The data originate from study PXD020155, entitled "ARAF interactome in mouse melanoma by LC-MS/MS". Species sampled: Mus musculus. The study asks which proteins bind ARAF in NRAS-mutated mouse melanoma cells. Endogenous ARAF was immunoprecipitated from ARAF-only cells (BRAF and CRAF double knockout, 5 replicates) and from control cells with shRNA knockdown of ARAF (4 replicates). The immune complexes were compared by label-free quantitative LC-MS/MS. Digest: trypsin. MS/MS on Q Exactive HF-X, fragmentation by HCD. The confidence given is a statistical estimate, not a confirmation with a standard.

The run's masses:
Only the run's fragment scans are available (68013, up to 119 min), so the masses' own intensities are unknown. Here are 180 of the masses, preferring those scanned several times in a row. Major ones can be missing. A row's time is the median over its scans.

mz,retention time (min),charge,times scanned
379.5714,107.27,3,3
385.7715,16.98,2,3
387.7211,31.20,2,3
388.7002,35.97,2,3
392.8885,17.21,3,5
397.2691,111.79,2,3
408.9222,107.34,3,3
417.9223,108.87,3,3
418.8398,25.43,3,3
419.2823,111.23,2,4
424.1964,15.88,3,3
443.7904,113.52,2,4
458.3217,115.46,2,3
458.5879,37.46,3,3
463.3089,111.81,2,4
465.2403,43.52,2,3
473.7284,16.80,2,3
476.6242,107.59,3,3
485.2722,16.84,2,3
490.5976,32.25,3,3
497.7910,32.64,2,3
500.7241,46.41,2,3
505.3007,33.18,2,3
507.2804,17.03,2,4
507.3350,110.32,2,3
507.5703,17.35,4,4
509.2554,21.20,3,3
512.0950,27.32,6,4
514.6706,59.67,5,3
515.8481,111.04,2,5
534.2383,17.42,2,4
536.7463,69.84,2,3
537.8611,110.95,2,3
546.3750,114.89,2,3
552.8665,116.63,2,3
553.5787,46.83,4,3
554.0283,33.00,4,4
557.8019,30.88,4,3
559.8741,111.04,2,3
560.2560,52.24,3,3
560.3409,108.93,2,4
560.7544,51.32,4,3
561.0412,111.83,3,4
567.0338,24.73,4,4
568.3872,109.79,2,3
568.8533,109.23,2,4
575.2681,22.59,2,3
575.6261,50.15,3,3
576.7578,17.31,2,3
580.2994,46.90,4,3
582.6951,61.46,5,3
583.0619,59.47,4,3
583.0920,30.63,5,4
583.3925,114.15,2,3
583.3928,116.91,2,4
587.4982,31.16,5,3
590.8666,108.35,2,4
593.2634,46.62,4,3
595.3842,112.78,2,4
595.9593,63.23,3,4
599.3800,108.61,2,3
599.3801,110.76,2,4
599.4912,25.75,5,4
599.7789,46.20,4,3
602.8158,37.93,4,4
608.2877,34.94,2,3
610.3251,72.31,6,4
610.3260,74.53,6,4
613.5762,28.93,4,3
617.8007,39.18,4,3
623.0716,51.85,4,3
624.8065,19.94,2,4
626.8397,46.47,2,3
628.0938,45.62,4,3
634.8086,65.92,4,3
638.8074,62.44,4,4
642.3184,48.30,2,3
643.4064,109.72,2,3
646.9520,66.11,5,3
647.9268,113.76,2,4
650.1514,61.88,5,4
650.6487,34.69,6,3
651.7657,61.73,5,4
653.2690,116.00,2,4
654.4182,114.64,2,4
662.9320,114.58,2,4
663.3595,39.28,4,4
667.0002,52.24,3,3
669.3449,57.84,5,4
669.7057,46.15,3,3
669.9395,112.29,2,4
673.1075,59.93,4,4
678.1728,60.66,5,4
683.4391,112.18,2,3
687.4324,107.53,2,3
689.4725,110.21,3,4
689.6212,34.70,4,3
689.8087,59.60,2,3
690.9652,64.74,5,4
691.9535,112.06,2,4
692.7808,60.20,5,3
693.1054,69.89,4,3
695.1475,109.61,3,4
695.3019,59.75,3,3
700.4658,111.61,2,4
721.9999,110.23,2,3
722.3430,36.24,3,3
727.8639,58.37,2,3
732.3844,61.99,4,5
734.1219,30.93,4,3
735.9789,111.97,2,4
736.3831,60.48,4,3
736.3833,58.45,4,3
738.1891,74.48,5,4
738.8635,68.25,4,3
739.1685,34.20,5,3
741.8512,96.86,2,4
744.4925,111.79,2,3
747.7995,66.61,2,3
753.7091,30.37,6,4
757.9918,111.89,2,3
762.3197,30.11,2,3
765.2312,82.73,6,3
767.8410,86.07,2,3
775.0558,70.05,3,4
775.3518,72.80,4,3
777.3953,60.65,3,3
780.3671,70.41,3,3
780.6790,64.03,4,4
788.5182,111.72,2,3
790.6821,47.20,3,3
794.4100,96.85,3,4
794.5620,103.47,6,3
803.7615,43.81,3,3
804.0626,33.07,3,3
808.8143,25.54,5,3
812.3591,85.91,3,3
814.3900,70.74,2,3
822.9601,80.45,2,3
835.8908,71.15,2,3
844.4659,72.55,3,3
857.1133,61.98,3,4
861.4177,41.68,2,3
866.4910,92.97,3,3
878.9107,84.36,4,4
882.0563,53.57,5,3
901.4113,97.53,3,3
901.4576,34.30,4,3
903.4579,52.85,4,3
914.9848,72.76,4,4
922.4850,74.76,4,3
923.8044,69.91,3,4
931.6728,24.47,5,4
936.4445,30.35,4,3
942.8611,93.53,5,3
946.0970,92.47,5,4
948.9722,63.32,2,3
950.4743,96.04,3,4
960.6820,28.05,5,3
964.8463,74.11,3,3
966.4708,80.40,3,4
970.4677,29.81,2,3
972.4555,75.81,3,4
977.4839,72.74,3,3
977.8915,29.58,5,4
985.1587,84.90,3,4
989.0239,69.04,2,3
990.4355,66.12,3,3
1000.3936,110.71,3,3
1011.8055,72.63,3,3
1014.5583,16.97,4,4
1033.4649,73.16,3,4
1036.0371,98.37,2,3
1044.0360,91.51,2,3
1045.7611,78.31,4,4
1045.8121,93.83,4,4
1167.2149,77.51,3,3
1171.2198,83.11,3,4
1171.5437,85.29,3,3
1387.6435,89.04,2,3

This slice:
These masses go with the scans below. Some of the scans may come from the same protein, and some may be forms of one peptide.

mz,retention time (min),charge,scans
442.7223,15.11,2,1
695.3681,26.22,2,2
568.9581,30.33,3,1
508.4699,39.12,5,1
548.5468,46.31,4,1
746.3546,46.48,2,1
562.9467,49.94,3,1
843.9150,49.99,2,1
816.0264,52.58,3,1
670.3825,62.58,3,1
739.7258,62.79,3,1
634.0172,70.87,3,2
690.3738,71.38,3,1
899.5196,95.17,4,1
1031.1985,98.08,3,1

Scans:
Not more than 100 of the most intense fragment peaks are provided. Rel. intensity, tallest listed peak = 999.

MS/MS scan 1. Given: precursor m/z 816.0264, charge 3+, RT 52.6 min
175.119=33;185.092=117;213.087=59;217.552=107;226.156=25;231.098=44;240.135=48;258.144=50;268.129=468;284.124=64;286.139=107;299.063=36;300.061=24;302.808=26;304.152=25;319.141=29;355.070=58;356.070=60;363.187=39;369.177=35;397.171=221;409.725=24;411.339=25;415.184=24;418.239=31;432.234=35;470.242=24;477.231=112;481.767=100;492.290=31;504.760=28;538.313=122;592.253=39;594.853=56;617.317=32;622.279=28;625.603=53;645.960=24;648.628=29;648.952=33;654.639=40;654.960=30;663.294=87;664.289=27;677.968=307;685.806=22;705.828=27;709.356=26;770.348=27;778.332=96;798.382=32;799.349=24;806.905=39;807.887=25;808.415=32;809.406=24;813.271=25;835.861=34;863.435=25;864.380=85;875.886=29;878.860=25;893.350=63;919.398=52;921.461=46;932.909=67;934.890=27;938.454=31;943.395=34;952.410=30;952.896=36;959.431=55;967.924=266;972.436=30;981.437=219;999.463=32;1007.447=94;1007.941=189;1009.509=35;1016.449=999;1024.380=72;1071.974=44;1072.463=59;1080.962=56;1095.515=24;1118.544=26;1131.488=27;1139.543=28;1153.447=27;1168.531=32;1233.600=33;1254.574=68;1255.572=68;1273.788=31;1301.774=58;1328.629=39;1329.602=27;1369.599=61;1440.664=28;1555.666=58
Match: [Acetyl]-AATEPPSLREQAEMDDADNSEK, probability 0.99
Ions assigned: 185.092 -> b2; 213.087 -> int. TE-H2O; 231.098 -> int. TE; 258.144 -> a3; 268.129 -> b3-H2O; 286.139 -> b3; 363.187 -> y3; 397.171 -> b4-H2O; 415.184 -> b4; 477.231 -> y4; 592.253 -> y5; 663.294 -> y6; 778.332 -> y7; 809.406 -> b8; 875.886 -> y15²⁺; 893.350 -> y8; 919.398 -> y16²⁺; 967.924 -> y17²⁺; 1007.447 -> y18-H2O²⁺; 1007.941 -> y18-NH3²⁺; 1016.449 -> y18²⁺; 1024.380 -> y9; 1071.974 -> y19-H2O²⁺; 1072.463 -> y19-NH3²⁺; 1080.962 -> y19²⁺; 1131.488 -> y20²⁺; 1153.447 -> y10

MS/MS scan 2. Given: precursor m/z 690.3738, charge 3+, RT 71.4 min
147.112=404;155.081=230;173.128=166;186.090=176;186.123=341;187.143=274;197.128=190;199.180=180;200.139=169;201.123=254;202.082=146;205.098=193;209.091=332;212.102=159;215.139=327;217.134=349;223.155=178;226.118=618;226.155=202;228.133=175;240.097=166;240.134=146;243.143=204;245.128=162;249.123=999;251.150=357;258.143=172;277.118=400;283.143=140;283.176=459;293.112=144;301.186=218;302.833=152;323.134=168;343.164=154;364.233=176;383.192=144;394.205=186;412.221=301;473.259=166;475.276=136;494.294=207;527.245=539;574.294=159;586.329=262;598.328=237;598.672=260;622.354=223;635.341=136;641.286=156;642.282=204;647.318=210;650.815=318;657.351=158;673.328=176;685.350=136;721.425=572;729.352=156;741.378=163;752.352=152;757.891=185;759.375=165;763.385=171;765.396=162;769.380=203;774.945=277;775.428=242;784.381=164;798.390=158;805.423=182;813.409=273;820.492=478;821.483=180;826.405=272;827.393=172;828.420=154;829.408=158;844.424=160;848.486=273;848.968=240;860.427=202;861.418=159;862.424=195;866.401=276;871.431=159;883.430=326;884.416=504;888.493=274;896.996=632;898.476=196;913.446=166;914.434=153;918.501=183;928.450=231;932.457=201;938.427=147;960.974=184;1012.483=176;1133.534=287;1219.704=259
Match: FEPFSNKGQTLVVQFTVK, probability 0.99
Ions assigned: 147.112 -> y1; 249.123 -> a2; 277.118 -> b2; 494.294 -> y4; 574.294 -> int. PFSNK; 622.354 -> y5; 721.425 -> y6; 774.945 -> y14²⁺; 820.492 -> y7; 848.486 -> y15²⁺; 888.493 -> y16-NH3²⁺; 896.996 -> y16²⁺; 1219.704 -> y11

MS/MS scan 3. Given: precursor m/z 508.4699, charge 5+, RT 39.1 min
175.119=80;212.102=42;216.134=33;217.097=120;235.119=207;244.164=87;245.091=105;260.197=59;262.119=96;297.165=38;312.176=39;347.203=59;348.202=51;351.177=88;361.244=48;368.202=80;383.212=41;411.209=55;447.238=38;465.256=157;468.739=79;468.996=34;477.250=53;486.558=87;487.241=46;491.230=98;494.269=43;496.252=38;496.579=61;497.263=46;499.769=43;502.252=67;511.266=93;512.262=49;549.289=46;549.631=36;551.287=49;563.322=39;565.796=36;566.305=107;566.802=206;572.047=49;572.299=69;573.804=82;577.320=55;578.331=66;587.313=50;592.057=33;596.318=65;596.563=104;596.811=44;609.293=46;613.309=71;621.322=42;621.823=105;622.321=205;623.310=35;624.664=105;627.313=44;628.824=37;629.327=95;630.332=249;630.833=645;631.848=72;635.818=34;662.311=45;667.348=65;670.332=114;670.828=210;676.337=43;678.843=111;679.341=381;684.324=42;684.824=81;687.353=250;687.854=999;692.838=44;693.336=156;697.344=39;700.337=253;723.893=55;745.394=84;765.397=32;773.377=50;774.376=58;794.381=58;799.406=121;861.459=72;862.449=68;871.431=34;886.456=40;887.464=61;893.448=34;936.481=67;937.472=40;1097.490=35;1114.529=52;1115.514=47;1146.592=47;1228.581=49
Match: GVPHLYPEGVSKQPLHVSTEAHR, probability 0.99
Ions assigned: 175.119 -> y1; 312.176 -> y2; 348.202 -> int. PHL; 383.212 -> y3; 468.739 -> y8²⁺; 477.250 -> y21⁵⁺; 497.263 -> b14³⁺; 511.266 -> int. PHLY; 512.262 -> y4; 549.289 -> y15³⁺; 573.804 -> y10²⁺; 613.309 -> y5; 624.664 -> y17³⁺; 628.824 -> y11-H2O²⁺; 629.327 -> y11-NH3²⁺; 667.348 -> b6; 687.854 -> b13-H2O²⁺; 700.337 -> y6; 745.394 -> b14²⁺; 799.406 -> y7; 861.459 -> b16-H2O²⁺; 893.448 -> b8; 936.481 -> y8; 1146.592 -> y10

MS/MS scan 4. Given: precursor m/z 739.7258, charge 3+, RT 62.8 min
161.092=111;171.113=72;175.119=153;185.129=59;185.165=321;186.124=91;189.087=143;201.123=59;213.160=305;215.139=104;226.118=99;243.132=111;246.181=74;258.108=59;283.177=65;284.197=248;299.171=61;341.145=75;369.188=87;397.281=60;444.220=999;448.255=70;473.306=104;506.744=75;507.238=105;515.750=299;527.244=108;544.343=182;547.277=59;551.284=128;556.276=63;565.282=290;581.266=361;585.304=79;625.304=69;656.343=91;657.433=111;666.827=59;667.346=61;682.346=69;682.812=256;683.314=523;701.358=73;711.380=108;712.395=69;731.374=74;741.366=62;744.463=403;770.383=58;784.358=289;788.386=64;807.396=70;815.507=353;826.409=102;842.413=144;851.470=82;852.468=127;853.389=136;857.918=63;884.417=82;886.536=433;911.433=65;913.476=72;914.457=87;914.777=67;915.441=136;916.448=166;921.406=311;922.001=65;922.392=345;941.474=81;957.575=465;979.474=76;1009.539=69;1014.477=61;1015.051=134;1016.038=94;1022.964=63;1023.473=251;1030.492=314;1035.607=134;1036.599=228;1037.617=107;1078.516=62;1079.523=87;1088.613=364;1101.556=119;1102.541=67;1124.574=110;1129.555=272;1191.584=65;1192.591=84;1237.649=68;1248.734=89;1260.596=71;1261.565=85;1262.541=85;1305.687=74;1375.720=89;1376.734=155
Match: STGEAVRSQNVMAAASIANIVK, probability 0.99
Ions assigned: 161.092 -> a2; 189.087 -> b2; 246.181 -> y2; 258.108 -> int. GEA; 299.171 -> int. IAN; 473.306 -> y4; 506.744 -> b10-H2O²⁺; 507.238 -> b10-NH3²⁺; 515.750 -> b10²⁺; 527.244 -> b6-H2O; 544.343 -> y5; 556.276 -> b11-H2O²⁺; 565.282 -> b11²⁺; 657.433 -> y6; 701.358 -> b7; 744.463 -> y7; 770.383 -> b8-H2O; 788.386 -> b8; 815.507 -> y8; 886.536 -> y9; 916.448 -> b9; 922.001 -> y18²⁺; 957.575 -> y10; 1015.051 -> y20²⁺; 1030.492 -> b10; 1088.613 -> y11; 1129.555 -> b11; 1260.596 -> b12
Further peaks fit a co-eluting peptide: LVALLLARQPGDPGADPRDPDPGADPGDR (4+), giving 175.119 -> y1; 213.160 -> b2; 284.197 -> b3; 397.281 -> b4; 444.220 -> y4; 784.358 -> y8

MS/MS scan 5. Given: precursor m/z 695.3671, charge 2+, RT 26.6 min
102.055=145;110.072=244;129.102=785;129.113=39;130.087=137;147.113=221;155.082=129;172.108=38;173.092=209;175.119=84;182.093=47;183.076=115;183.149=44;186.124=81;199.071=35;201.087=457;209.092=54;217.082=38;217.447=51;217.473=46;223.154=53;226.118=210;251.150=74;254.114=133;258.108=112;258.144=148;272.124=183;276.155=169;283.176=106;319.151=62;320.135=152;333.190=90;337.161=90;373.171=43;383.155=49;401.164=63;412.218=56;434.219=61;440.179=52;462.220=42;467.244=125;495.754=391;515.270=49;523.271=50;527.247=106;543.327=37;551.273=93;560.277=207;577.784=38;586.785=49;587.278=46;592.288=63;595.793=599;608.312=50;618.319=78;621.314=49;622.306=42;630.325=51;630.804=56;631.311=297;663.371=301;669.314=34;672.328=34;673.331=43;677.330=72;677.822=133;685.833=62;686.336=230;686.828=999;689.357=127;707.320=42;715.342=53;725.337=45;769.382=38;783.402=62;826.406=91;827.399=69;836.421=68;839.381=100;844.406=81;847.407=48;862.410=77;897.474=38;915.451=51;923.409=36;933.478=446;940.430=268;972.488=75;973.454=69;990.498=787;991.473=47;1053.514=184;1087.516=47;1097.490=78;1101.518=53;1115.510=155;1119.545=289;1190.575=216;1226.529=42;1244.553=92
Match: no reliable match
Part of the spectrum fits: QAHLTNQYMQR (2+), giving 175.119 -> y1; 337.161 -> b3; 434.219 -> y3; 725.337 -> y5; 839.381 -> y6; 940.430 -> y7; 1053.514 -> y8; 1190.575 -> y9

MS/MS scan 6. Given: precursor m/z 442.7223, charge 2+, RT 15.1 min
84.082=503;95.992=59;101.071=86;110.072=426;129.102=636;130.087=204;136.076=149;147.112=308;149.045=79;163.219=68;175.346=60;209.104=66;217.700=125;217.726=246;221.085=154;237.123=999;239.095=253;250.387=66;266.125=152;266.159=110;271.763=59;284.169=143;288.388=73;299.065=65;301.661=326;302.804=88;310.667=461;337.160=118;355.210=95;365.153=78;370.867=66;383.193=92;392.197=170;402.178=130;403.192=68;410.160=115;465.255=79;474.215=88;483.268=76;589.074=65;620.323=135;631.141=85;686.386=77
Match: TYHQAHK, probability 0.99
Ions assigned: 84.082 -> K-NH3 immonium; 101.071 -> Q immonium; 110.072 -> H immonium; 129.102 -> y1-H2O; 130.087 -> y1-NH3; 136.076 -> Y immonium; 147.112 -> y1; 209.104 -> int. AH; 237.123 -> a2; 266.125 -> int. HQ; 266.159 -> y2-H2O; 284.169 -> y2; 310.667 -> y5²⁺; 337.160 -> int. HQA; 355.210 -> y3; 392.197 -> y6²⁺; 402.178 -> b3; 465.255 -> y4-H2O; 483.268 -> y4; 620.323 -> y5

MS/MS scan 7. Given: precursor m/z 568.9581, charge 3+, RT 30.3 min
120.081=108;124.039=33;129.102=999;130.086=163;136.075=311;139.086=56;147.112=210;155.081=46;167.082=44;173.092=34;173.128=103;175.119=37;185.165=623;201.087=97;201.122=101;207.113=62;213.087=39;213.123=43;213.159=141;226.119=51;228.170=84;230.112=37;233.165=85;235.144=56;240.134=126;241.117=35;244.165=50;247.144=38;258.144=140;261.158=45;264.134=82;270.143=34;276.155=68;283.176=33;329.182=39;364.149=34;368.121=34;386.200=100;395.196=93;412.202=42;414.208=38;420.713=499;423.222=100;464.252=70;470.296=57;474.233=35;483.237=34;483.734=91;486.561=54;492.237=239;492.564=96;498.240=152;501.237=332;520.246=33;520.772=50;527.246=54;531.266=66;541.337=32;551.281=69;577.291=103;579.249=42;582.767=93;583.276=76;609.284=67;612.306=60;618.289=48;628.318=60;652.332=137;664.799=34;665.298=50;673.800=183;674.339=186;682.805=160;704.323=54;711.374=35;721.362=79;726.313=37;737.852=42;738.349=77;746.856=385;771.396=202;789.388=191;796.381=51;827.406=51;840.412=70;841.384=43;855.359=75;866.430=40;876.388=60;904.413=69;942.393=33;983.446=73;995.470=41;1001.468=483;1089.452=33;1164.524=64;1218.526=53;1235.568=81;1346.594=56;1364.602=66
Match: IVKEAYPDHTQFEK, probability 0.99
Ions assigned: 120.081 -> F immonium; 129.102 -> y1-H2O; 130.086 -> y1-NH3; 136.075 -> Y immonium; 147.112 -> y1; 173.092 -> int. EA-CO; 185.165 -> a2; 201.087 -> int. EA; 213.087 -> int. PD; 213.159 -> b2; 228.170 -> int. VK; 230.112 -> int. TQ; 258.144 -> y2-H2O; 276.155 -> y2; 329.182 -> int. KEA; 364.149 -> int. EAY; 395.196 -> y6²⁺; 423.222 -> y3; 470.296 -> b4; 492.237 -> y8-H2O²⁺; 498.240 -> y12³⁺; 501.237 -> y8²⁺; 541.337 -> b5; 551.281 -> y4; 579.249 -> int. PDHTQ; 582.767 -> y9²⁺; 609.284 -> y10-H2O²⁺; 618.289 -> y10²⁺; 652.332 -> y5; 673.800 -> y11-H2O²⁺; 682.805 -> y11²⁺; 737.852 -> y12-H2O²⁺; 738.349 -> y12-NH3²⁺; 746.856 -> y12²⁺; 789.388 -> y6; 796.381 -> y13²⁺; 904.413 -> y7; 983.446 -> y8-H2O; 1001.468 -> y8; 1164.524 -> y9; 1218.526 -> y10-NH3; 1235.568 -> y10; 1346.594 -> y11-H2O; 1364.602 -> y11

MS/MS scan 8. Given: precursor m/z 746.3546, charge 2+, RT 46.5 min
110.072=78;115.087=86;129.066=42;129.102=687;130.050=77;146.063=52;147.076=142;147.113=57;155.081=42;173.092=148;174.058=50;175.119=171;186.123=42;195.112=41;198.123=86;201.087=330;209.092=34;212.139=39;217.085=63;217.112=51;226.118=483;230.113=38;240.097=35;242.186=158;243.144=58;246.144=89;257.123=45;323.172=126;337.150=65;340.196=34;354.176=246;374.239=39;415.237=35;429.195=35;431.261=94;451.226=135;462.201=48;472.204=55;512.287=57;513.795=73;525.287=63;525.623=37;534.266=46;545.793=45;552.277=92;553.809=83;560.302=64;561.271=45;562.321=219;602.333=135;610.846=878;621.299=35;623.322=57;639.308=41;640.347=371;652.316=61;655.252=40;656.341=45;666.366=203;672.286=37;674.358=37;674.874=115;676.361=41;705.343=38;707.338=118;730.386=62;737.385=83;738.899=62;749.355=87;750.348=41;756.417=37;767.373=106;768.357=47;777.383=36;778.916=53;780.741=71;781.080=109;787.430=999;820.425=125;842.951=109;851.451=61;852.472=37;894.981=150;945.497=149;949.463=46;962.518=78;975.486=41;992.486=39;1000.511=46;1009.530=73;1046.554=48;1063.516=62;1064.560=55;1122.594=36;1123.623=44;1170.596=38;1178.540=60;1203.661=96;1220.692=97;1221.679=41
Match: AELDNELM[Oxidation]EGKVQ, probability 0.99
Ions assigned: 129.066 -> y1-H2O; 130.050 -> y1-NH3; 147.076 -> y1; 173.092 -> a2; 201.087 -> b2; 246.144 -> y2; 354.176 -> y6²⁺; 374.239 -> y3; 429.195 -> b4; 431.261 -> y4; 560.302 -> y5; 655.252 -> b6-NH3; 672.286 -> b6; 707.338 -> y6; 820.425 -> y7; 949.463 -> y8; 1063.516 -> y9; 1178.540 -> y10

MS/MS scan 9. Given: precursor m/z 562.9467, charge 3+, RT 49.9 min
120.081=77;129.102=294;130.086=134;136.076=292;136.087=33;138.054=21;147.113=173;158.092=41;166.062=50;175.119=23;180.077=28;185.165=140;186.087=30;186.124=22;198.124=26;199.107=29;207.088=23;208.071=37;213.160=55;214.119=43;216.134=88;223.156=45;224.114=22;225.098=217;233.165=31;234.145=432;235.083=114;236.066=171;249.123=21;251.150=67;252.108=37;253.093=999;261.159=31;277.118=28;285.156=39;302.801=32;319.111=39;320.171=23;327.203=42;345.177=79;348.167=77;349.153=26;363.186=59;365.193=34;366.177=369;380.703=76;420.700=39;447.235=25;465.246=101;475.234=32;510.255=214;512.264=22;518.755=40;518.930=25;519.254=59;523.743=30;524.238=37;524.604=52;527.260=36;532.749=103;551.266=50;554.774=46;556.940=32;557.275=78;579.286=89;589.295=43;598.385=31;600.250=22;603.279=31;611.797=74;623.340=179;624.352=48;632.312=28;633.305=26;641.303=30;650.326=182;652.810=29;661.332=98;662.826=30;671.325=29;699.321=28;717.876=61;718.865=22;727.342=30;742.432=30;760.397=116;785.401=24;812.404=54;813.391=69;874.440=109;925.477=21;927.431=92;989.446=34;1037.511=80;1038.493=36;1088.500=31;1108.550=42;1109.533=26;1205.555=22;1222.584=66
Match: DHLVNAYNHLFESK, probability 0.99
Ions assigned: 120.081 -> F immonium; 129.102 -> y1-H2O; 130.086 -> y1-NH3; 136.076 -> Y immonium; 147.113 -> y1; 158.092 -> int. NA-CO; 185.165 -> int. LV-CO; 186.087 -> int. NA; 186.124 -> int. VN-CO; 213.160 -> int. LV; 214.119 -> int. VN; 216.134 -> y2-H2O; 223.156 -> int. HL-CO; 224.114 -> int. NH-CO; 225.098 -> a2; 233.165 -> int. LF-CO; 234.145 -> y2; 235.083 -> b2-H2O; 249.123 -> int. FE-CO; 251.150 -> int. HL; 252.108 -> int. NH; 253.093 -> b2; 261.159 -> int. LF; 277.118 -> int. FE; 285.156 -> int. VNA; 327.203 -> int. LVN; 345.177 -> y3-H2O; 348.167 -> b3-H2O; 349.153 -> int. NAY; 363.186 -> y3; 365.193 -> int. NHL; 366.177 -> b3; 380.703 -> y6²⁺; 447.235 -> b4-H2O; 465.246 -> b4; 510.255 -> y4; 512.264 -> int. NHLF; 519.254 -> y8²⁺; 523.743 -> b9-H2O²⁺; 524.238 -> b9-NH3²⁺; 524.604 -> y13³⁺; 527.260 -> int. HLFE; 532.749 -> b9²⁺; 554.774 -> y9²⁺; 556.940 -> p-H2O³⁺; 557.275 -> p-NH3³⁺; 579.286 -> b5; 589.295 -> b10²⁺; 603.279 -> y10-NH3²⁺; 611.797 -> y10²⁺; 623.340 -> y5; 632.312 -> b6-H2O; 633.305 -> b6-NH3; 650.326 -> b6; 652.810 -> y11-NH3²⁺; 661.332 -> y11²⁺; 662.826 -> b11²⁺; 717.876 -> y12²⁺; 727.342 -> b12²⁺; 760.397 -> y6; 813.391 -> b7; 874.440 -> y7; 927.431 -> b8; 1037.511 -> y8; 1108.550 -> y9; 1205.555 -> y10-NH3; 1222.584 -> y10

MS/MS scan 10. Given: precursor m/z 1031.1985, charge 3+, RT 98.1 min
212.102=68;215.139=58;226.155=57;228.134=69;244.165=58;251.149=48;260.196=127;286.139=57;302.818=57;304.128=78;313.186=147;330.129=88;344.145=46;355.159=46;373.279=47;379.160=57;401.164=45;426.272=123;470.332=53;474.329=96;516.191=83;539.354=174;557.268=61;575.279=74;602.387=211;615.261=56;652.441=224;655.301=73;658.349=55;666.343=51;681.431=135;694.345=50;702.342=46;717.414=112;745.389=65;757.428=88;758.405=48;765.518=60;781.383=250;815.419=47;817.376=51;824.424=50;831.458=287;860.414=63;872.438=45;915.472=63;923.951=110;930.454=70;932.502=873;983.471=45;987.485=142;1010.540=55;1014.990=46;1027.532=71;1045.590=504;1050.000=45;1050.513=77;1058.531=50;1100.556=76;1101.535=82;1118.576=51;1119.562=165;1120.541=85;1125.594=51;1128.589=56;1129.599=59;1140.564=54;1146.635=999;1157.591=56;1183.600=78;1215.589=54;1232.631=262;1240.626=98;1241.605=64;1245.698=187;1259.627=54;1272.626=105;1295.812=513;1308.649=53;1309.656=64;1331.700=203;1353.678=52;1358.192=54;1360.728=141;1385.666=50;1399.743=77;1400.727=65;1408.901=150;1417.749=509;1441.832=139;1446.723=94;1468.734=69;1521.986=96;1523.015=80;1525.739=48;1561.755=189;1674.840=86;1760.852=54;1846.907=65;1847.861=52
Match: SSFGPVGLDKMLVDDIGDVTITNDGATILK, probability 0.99
Ions assigned: 215.139 -> int. TI; 260.196 -> y2; 286.139 -> int. GLD; 304.128 -> b3-H2O; 330.129 -> int. VDD; 344.145 -> int. DDI; 373.279 -> y3; 379.160 -> b4; 401.164 -> int. DDIG; 474.329 -> y4; 557.268 -> b6-H2O; 575.279 -> b6; 602.387 -> y6; 717.414 -> y7; 745.389 -> b8; 781.383 -> b15²⁺; 831.458 -> y8; 860.414 -> b9; 872.438 -> y17-NH3²⁺; 915.472 -> y9-NH3; 923.951 -> b18²⁺; 932.502 -> y9; 1014.990 -> b20-H2O²⁺; 1045.590 -> y10; 1101.535 -> b11-H2O; 1119.562 -> b11; 1129.599 -> y11-NH3; 1146.635 -> y11; 1232.631 -> b12; 1245.698 -> y12; 1331.700 -> b13; 1360.728 -> y13; 1399.743 -> y14-H2O; 1400.727 -> y14-NH3; 1417.749 -> y14; 1446.723 -> b14; 1561.755 -> b15; 1674.840 -> b16; 1846.907 -> b18

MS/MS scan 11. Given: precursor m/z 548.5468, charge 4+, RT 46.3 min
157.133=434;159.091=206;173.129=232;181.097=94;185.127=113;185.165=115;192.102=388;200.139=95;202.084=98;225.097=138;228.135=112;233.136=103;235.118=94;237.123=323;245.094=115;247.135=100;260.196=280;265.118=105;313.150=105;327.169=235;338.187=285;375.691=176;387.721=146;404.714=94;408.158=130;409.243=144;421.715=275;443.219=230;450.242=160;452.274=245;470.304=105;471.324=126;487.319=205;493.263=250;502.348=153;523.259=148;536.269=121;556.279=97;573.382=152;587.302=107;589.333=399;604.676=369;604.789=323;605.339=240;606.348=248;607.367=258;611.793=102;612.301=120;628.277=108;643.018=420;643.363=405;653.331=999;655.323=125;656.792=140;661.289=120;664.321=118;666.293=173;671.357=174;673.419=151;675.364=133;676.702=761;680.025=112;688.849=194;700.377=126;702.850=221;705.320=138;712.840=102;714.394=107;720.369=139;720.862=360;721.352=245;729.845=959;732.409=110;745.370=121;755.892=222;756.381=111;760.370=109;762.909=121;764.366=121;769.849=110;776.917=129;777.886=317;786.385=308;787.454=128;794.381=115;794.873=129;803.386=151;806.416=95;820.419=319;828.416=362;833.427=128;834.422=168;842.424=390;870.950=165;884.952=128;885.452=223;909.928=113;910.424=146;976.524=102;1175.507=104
Match: YTDARGQPRYPVNSVNILK, probability 0.99
Ions assigned: 237.123 -> a2; 260.196 -> y2; 265.118 -> b2; 487.319 -> y4; 523.259 -> b9²⁺; 604.676 -> y16³⁺; 604.789 -> b10²⁺; 643.018 -> y17³⁺; 643.363 -> y11-NH3²⁺; 673.419 -> y6; 676.702 -> y18³⁺; 702.850 -> b12²⁺; 787.454 -> y7; 794.381 -> b14-H2O²⁺; 794.873 -> b14-NH3²⁺; 803.386 -> b14²⁺

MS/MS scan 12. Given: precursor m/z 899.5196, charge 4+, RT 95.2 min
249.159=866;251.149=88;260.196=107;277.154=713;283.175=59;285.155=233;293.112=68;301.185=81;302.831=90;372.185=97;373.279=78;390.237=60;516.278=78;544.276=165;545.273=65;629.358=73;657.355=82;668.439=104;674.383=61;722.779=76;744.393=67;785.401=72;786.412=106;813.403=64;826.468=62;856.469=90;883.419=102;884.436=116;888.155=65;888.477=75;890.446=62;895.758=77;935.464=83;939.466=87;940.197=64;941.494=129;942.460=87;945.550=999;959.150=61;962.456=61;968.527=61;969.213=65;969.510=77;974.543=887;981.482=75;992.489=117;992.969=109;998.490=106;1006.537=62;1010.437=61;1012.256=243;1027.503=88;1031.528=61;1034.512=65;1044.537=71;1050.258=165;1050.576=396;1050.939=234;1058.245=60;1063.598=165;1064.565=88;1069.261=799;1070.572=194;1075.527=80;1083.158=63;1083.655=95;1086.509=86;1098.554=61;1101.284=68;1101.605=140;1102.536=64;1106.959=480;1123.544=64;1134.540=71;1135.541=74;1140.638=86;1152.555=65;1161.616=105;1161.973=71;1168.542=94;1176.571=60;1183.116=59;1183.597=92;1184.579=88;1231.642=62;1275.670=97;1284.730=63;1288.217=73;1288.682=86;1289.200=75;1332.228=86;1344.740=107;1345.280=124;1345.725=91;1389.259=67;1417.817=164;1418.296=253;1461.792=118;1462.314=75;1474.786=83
Match: no confident match

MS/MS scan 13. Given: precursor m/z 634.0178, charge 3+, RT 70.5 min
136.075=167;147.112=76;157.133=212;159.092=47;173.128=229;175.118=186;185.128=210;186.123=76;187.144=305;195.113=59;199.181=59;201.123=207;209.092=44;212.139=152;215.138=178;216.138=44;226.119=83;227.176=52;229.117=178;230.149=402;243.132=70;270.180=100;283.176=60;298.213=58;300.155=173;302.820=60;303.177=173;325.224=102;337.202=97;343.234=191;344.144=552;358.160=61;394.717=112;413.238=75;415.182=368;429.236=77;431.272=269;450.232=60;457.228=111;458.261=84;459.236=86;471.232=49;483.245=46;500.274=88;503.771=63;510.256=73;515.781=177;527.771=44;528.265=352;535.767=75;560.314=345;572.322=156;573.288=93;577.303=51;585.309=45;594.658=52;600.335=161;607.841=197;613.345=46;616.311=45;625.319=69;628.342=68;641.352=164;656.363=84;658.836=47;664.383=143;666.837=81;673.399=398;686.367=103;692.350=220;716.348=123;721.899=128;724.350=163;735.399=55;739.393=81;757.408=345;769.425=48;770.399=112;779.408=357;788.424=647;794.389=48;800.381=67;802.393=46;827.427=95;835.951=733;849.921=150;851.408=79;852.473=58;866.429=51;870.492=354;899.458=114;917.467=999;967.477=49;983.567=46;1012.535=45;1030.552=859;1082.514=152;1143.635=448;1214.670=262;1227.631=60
Match: TKLDDLALLEDLEKQR, probability 0.99
Ions assigned: 157.133 -> int. LA-CO; 175.118 -> y1; 185.128 -> int. LA; 199.181 -> int. LL-CO; 201.123 -> int. LD-CO; 212.139 -> b2-H2O; 215.138 -> int. LE-CO; 216.138 -> y3²⁺; 227.176 -> int. LL; 229.117 -> int. LD; 230.149 -> b2; 243.132 -> int. LE; 298.213 -> int. LAL; 300.155 -> int. DLA; 303.177 -> y2; 325.224 -> b3-H2O; 337.202 -> y5²⁺; 343.234 -> b3; 344.144 -> int. LDD; 358.160 -> int. LED; 394.717 -> y6²⁺; 413.238 -> int. DLAL; 415.182 -> int. DDLA; 431.272 -> y3; 450.232 -> y7-H2O²⁺; 457.228 -> int. LDDL; 458.261 -> b4; 459.236 -> y7²⁺; 515.781 -> y8²⁺; 560.314 -> y4; 572.322 -> y9²⁺; 573.288 -> b5; 600.335 -> y15³⁺; 607.841 -> y10²⁺; 628.342 -> p-NH3³⁺; 664.383 -> y11²⁺; 673.399 -> y5; 686.367 -> b6; 721.899 -> y12²⁺; 739.393 -> b7-H2O; 757.408 -> b7; 770.399 -> y13-H2O²⁺; 779.408 -> y13²⁺; 788.424 -> y6; 835.951 -> y14²⁺; 852.473 -> b8-H2O; 870.492 -> b8; 899.458 -> y7-H2O; 917.467 -> y7; 983.567 -> b9; 1012.535 -> y8-H2O; 1030.552 -> y8; 1143.635 -> y9; 1214.670 -> y10

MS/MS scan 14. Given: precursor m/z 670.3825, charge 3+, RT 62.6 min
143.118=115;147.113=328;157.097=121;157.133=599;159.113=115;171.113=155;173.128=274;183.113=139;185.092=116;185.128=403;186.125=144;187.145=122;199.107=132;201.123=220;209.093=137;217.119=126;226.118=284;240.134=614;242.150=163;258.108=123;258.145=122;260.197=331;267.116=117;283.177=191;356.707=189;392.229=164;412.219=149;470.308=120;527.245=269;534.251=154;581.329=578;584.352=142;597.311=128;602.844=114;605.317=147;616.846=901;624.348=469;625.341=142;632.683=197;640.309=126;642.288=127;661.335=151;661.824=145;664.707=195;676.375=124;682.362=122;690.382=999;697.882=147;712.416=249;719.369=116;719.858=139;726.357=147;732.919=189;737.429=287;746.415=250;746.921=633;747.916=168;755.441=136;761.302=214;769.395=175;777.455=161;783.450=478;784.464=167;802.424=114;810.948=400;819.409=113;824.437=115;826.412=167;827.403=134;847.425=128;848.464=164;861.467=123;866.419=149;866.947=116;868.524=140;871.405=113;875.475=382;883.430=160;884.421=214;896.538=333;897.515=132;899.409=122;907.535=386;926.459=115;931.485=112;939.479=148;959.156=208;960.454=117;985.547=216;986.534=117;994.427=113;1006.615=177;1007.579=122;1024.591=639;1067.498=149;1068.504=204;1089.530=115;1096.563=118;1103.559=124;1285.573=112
Match: RISINQALQHAFIQEKI, probability 0.99
Ions assigned: 260.197 -> y2; 356.707 -> b6²⁺; 392.229 -> b7²⁺; 470.308 -> b4; 581.329 -> b10²⁺; 584.352 -> b5; 616.846 -> b11²⁺; 664.707 -> p-NH3³⁺; 690.382 -> b12²⁺; 712.416 -> b6; 746.921 -> b13²⁺; 777.455 -> y6; 783.450 -> b7; 810.948 -> b14²⁺; 861.467 -> y15-H2O²⁺; 875.475 -> b15²⁺; 896.538 -> b8; 985.547 -> y8; 1007.579 -> b9-NH3; 1024.591 -> b9

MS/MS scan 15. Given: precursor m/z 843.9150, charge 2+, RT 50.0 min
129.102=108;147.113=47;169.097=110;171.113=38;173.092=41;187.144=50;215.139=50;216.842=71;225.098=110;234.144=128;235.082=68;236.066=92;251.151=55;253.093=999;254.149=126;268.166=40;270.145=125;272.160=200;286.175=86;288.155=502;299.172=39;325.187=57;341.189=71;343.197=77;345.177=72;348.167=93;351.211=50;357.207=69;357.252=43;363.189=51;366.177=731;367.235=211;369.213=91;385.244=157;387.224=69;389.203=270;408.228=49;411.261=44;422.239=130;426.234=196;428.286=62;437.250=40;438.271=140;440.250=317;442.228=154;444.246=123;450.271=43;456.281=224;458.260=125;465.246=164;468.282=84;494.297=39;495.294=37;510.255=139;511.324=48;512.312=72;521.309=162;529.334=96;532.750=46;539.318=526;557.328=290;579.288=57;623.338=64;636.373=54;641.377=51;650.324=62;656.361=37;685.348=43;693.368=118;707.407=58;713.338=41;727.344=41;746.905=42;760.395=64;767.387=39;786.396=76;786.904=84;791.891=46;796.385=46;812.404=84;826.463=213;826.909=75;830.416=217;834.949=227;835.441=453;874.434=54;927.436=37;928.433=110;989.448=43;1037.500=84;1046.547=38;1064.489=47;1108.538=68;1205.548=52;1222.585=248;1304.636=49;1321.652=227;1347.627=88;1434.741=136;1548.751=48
The same neutral mass as scan 9, in a different charge state and at about the same time. Shared peaks include that scan's y3, y4, y5, y6, y7, y8, y9 and y10.
Match: DHLVNAYNHLFESK, probability 0.99
Ions assigned: 129.102 -> y1-H2O; 147.113 -> y1; 225.098 -> a2; 234.144 -> y2; 235.082 -> b2-H2O; 253.093 -> b2; 345.177 -> y3-H2O; 348.167 -> b3-H2O; 363.189 -> y3; 366.177 -> b3; 437.250 -> a4; 465.246 -> b4; 510.255 -> y4; 532.750 -> b9²⁺; 579.288 -> b5; 623.338 -> y5; 650.324 -> b6; 727.344 -> b12²⁺; 760.395 -> y6; 786.396 -> y13²⁺; 786.904 -> y13²⁺ 13C; 874.434 -> y7; 927.436 -> b8; 1037.500 -> y8; 1064.489 -> b9; 1108.538 -> y9; 1205.548 -> y10-NH3; 1222.585 -> y10; 1304.636 -> y11-NH3; 1321.652 -> y11; 1434.741 -> y12

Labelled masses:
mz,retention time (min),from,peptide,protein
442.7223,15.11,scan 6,TYHQAHK,Thyn1
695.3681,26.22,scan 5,unknown,-
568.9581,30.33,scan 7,IVKEAYPDHTQFEK,Thyn1
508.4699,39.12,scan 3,GVPHLYPEGVSKQPLHVSTEAHR,Tanc1
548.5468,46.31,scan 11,YTDARGQPRYPVNSVNILK,Tcp1
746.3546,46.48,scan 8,AELDNELM[Oxidation]EGKVQ,Prp4k
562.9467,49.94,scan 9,DHLVNAYNHLFESK,Fkbp3
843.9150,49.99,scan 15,DHLVNAYNHLFESK,Fkbp3
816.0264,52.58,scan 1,[Acetyl]-AATEPPSLREQAEMDDADNSEK,Prp4k
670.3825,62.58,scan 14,RISINQALQHAFIQEKI,Prp4k
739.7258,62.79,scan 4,STGEAVRSQNVMAAASIANIVK,Tcp1
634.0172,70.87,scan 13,TKLDDLALLEDLEKQR,Prp4k
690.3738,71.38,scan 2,FEPFSNKGQTLVVQFTVK,Calr
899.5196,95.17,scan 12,unknown,-
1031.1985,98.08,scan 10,SSFGPVGLDKMLVDDIGDVTITNDGATILK,Tcp1

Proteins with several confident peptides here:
- Scans 1, 8, 13 and 14: 4 peptides of Serine/threonine-protein kinase PRP4 homolog (Prp4k, Q61136). These scans cover residues 2-23, 99-114, 119-131 and 991-1007 of its 1007 residues.
- Scans 4, 10 and 11: 3 peptides of T-complex protein 1 subunit alpha (Tcp1, P11983). These scans cover residues 12-63 and 181-199 of its 556 residues.
- Scans 6 and 7: 2 peptides of Thymocyte nuclear protein 1 (Thyn1, Q91YJ3). These scans cover residues 130-143 and 181-187 of its 226 residues.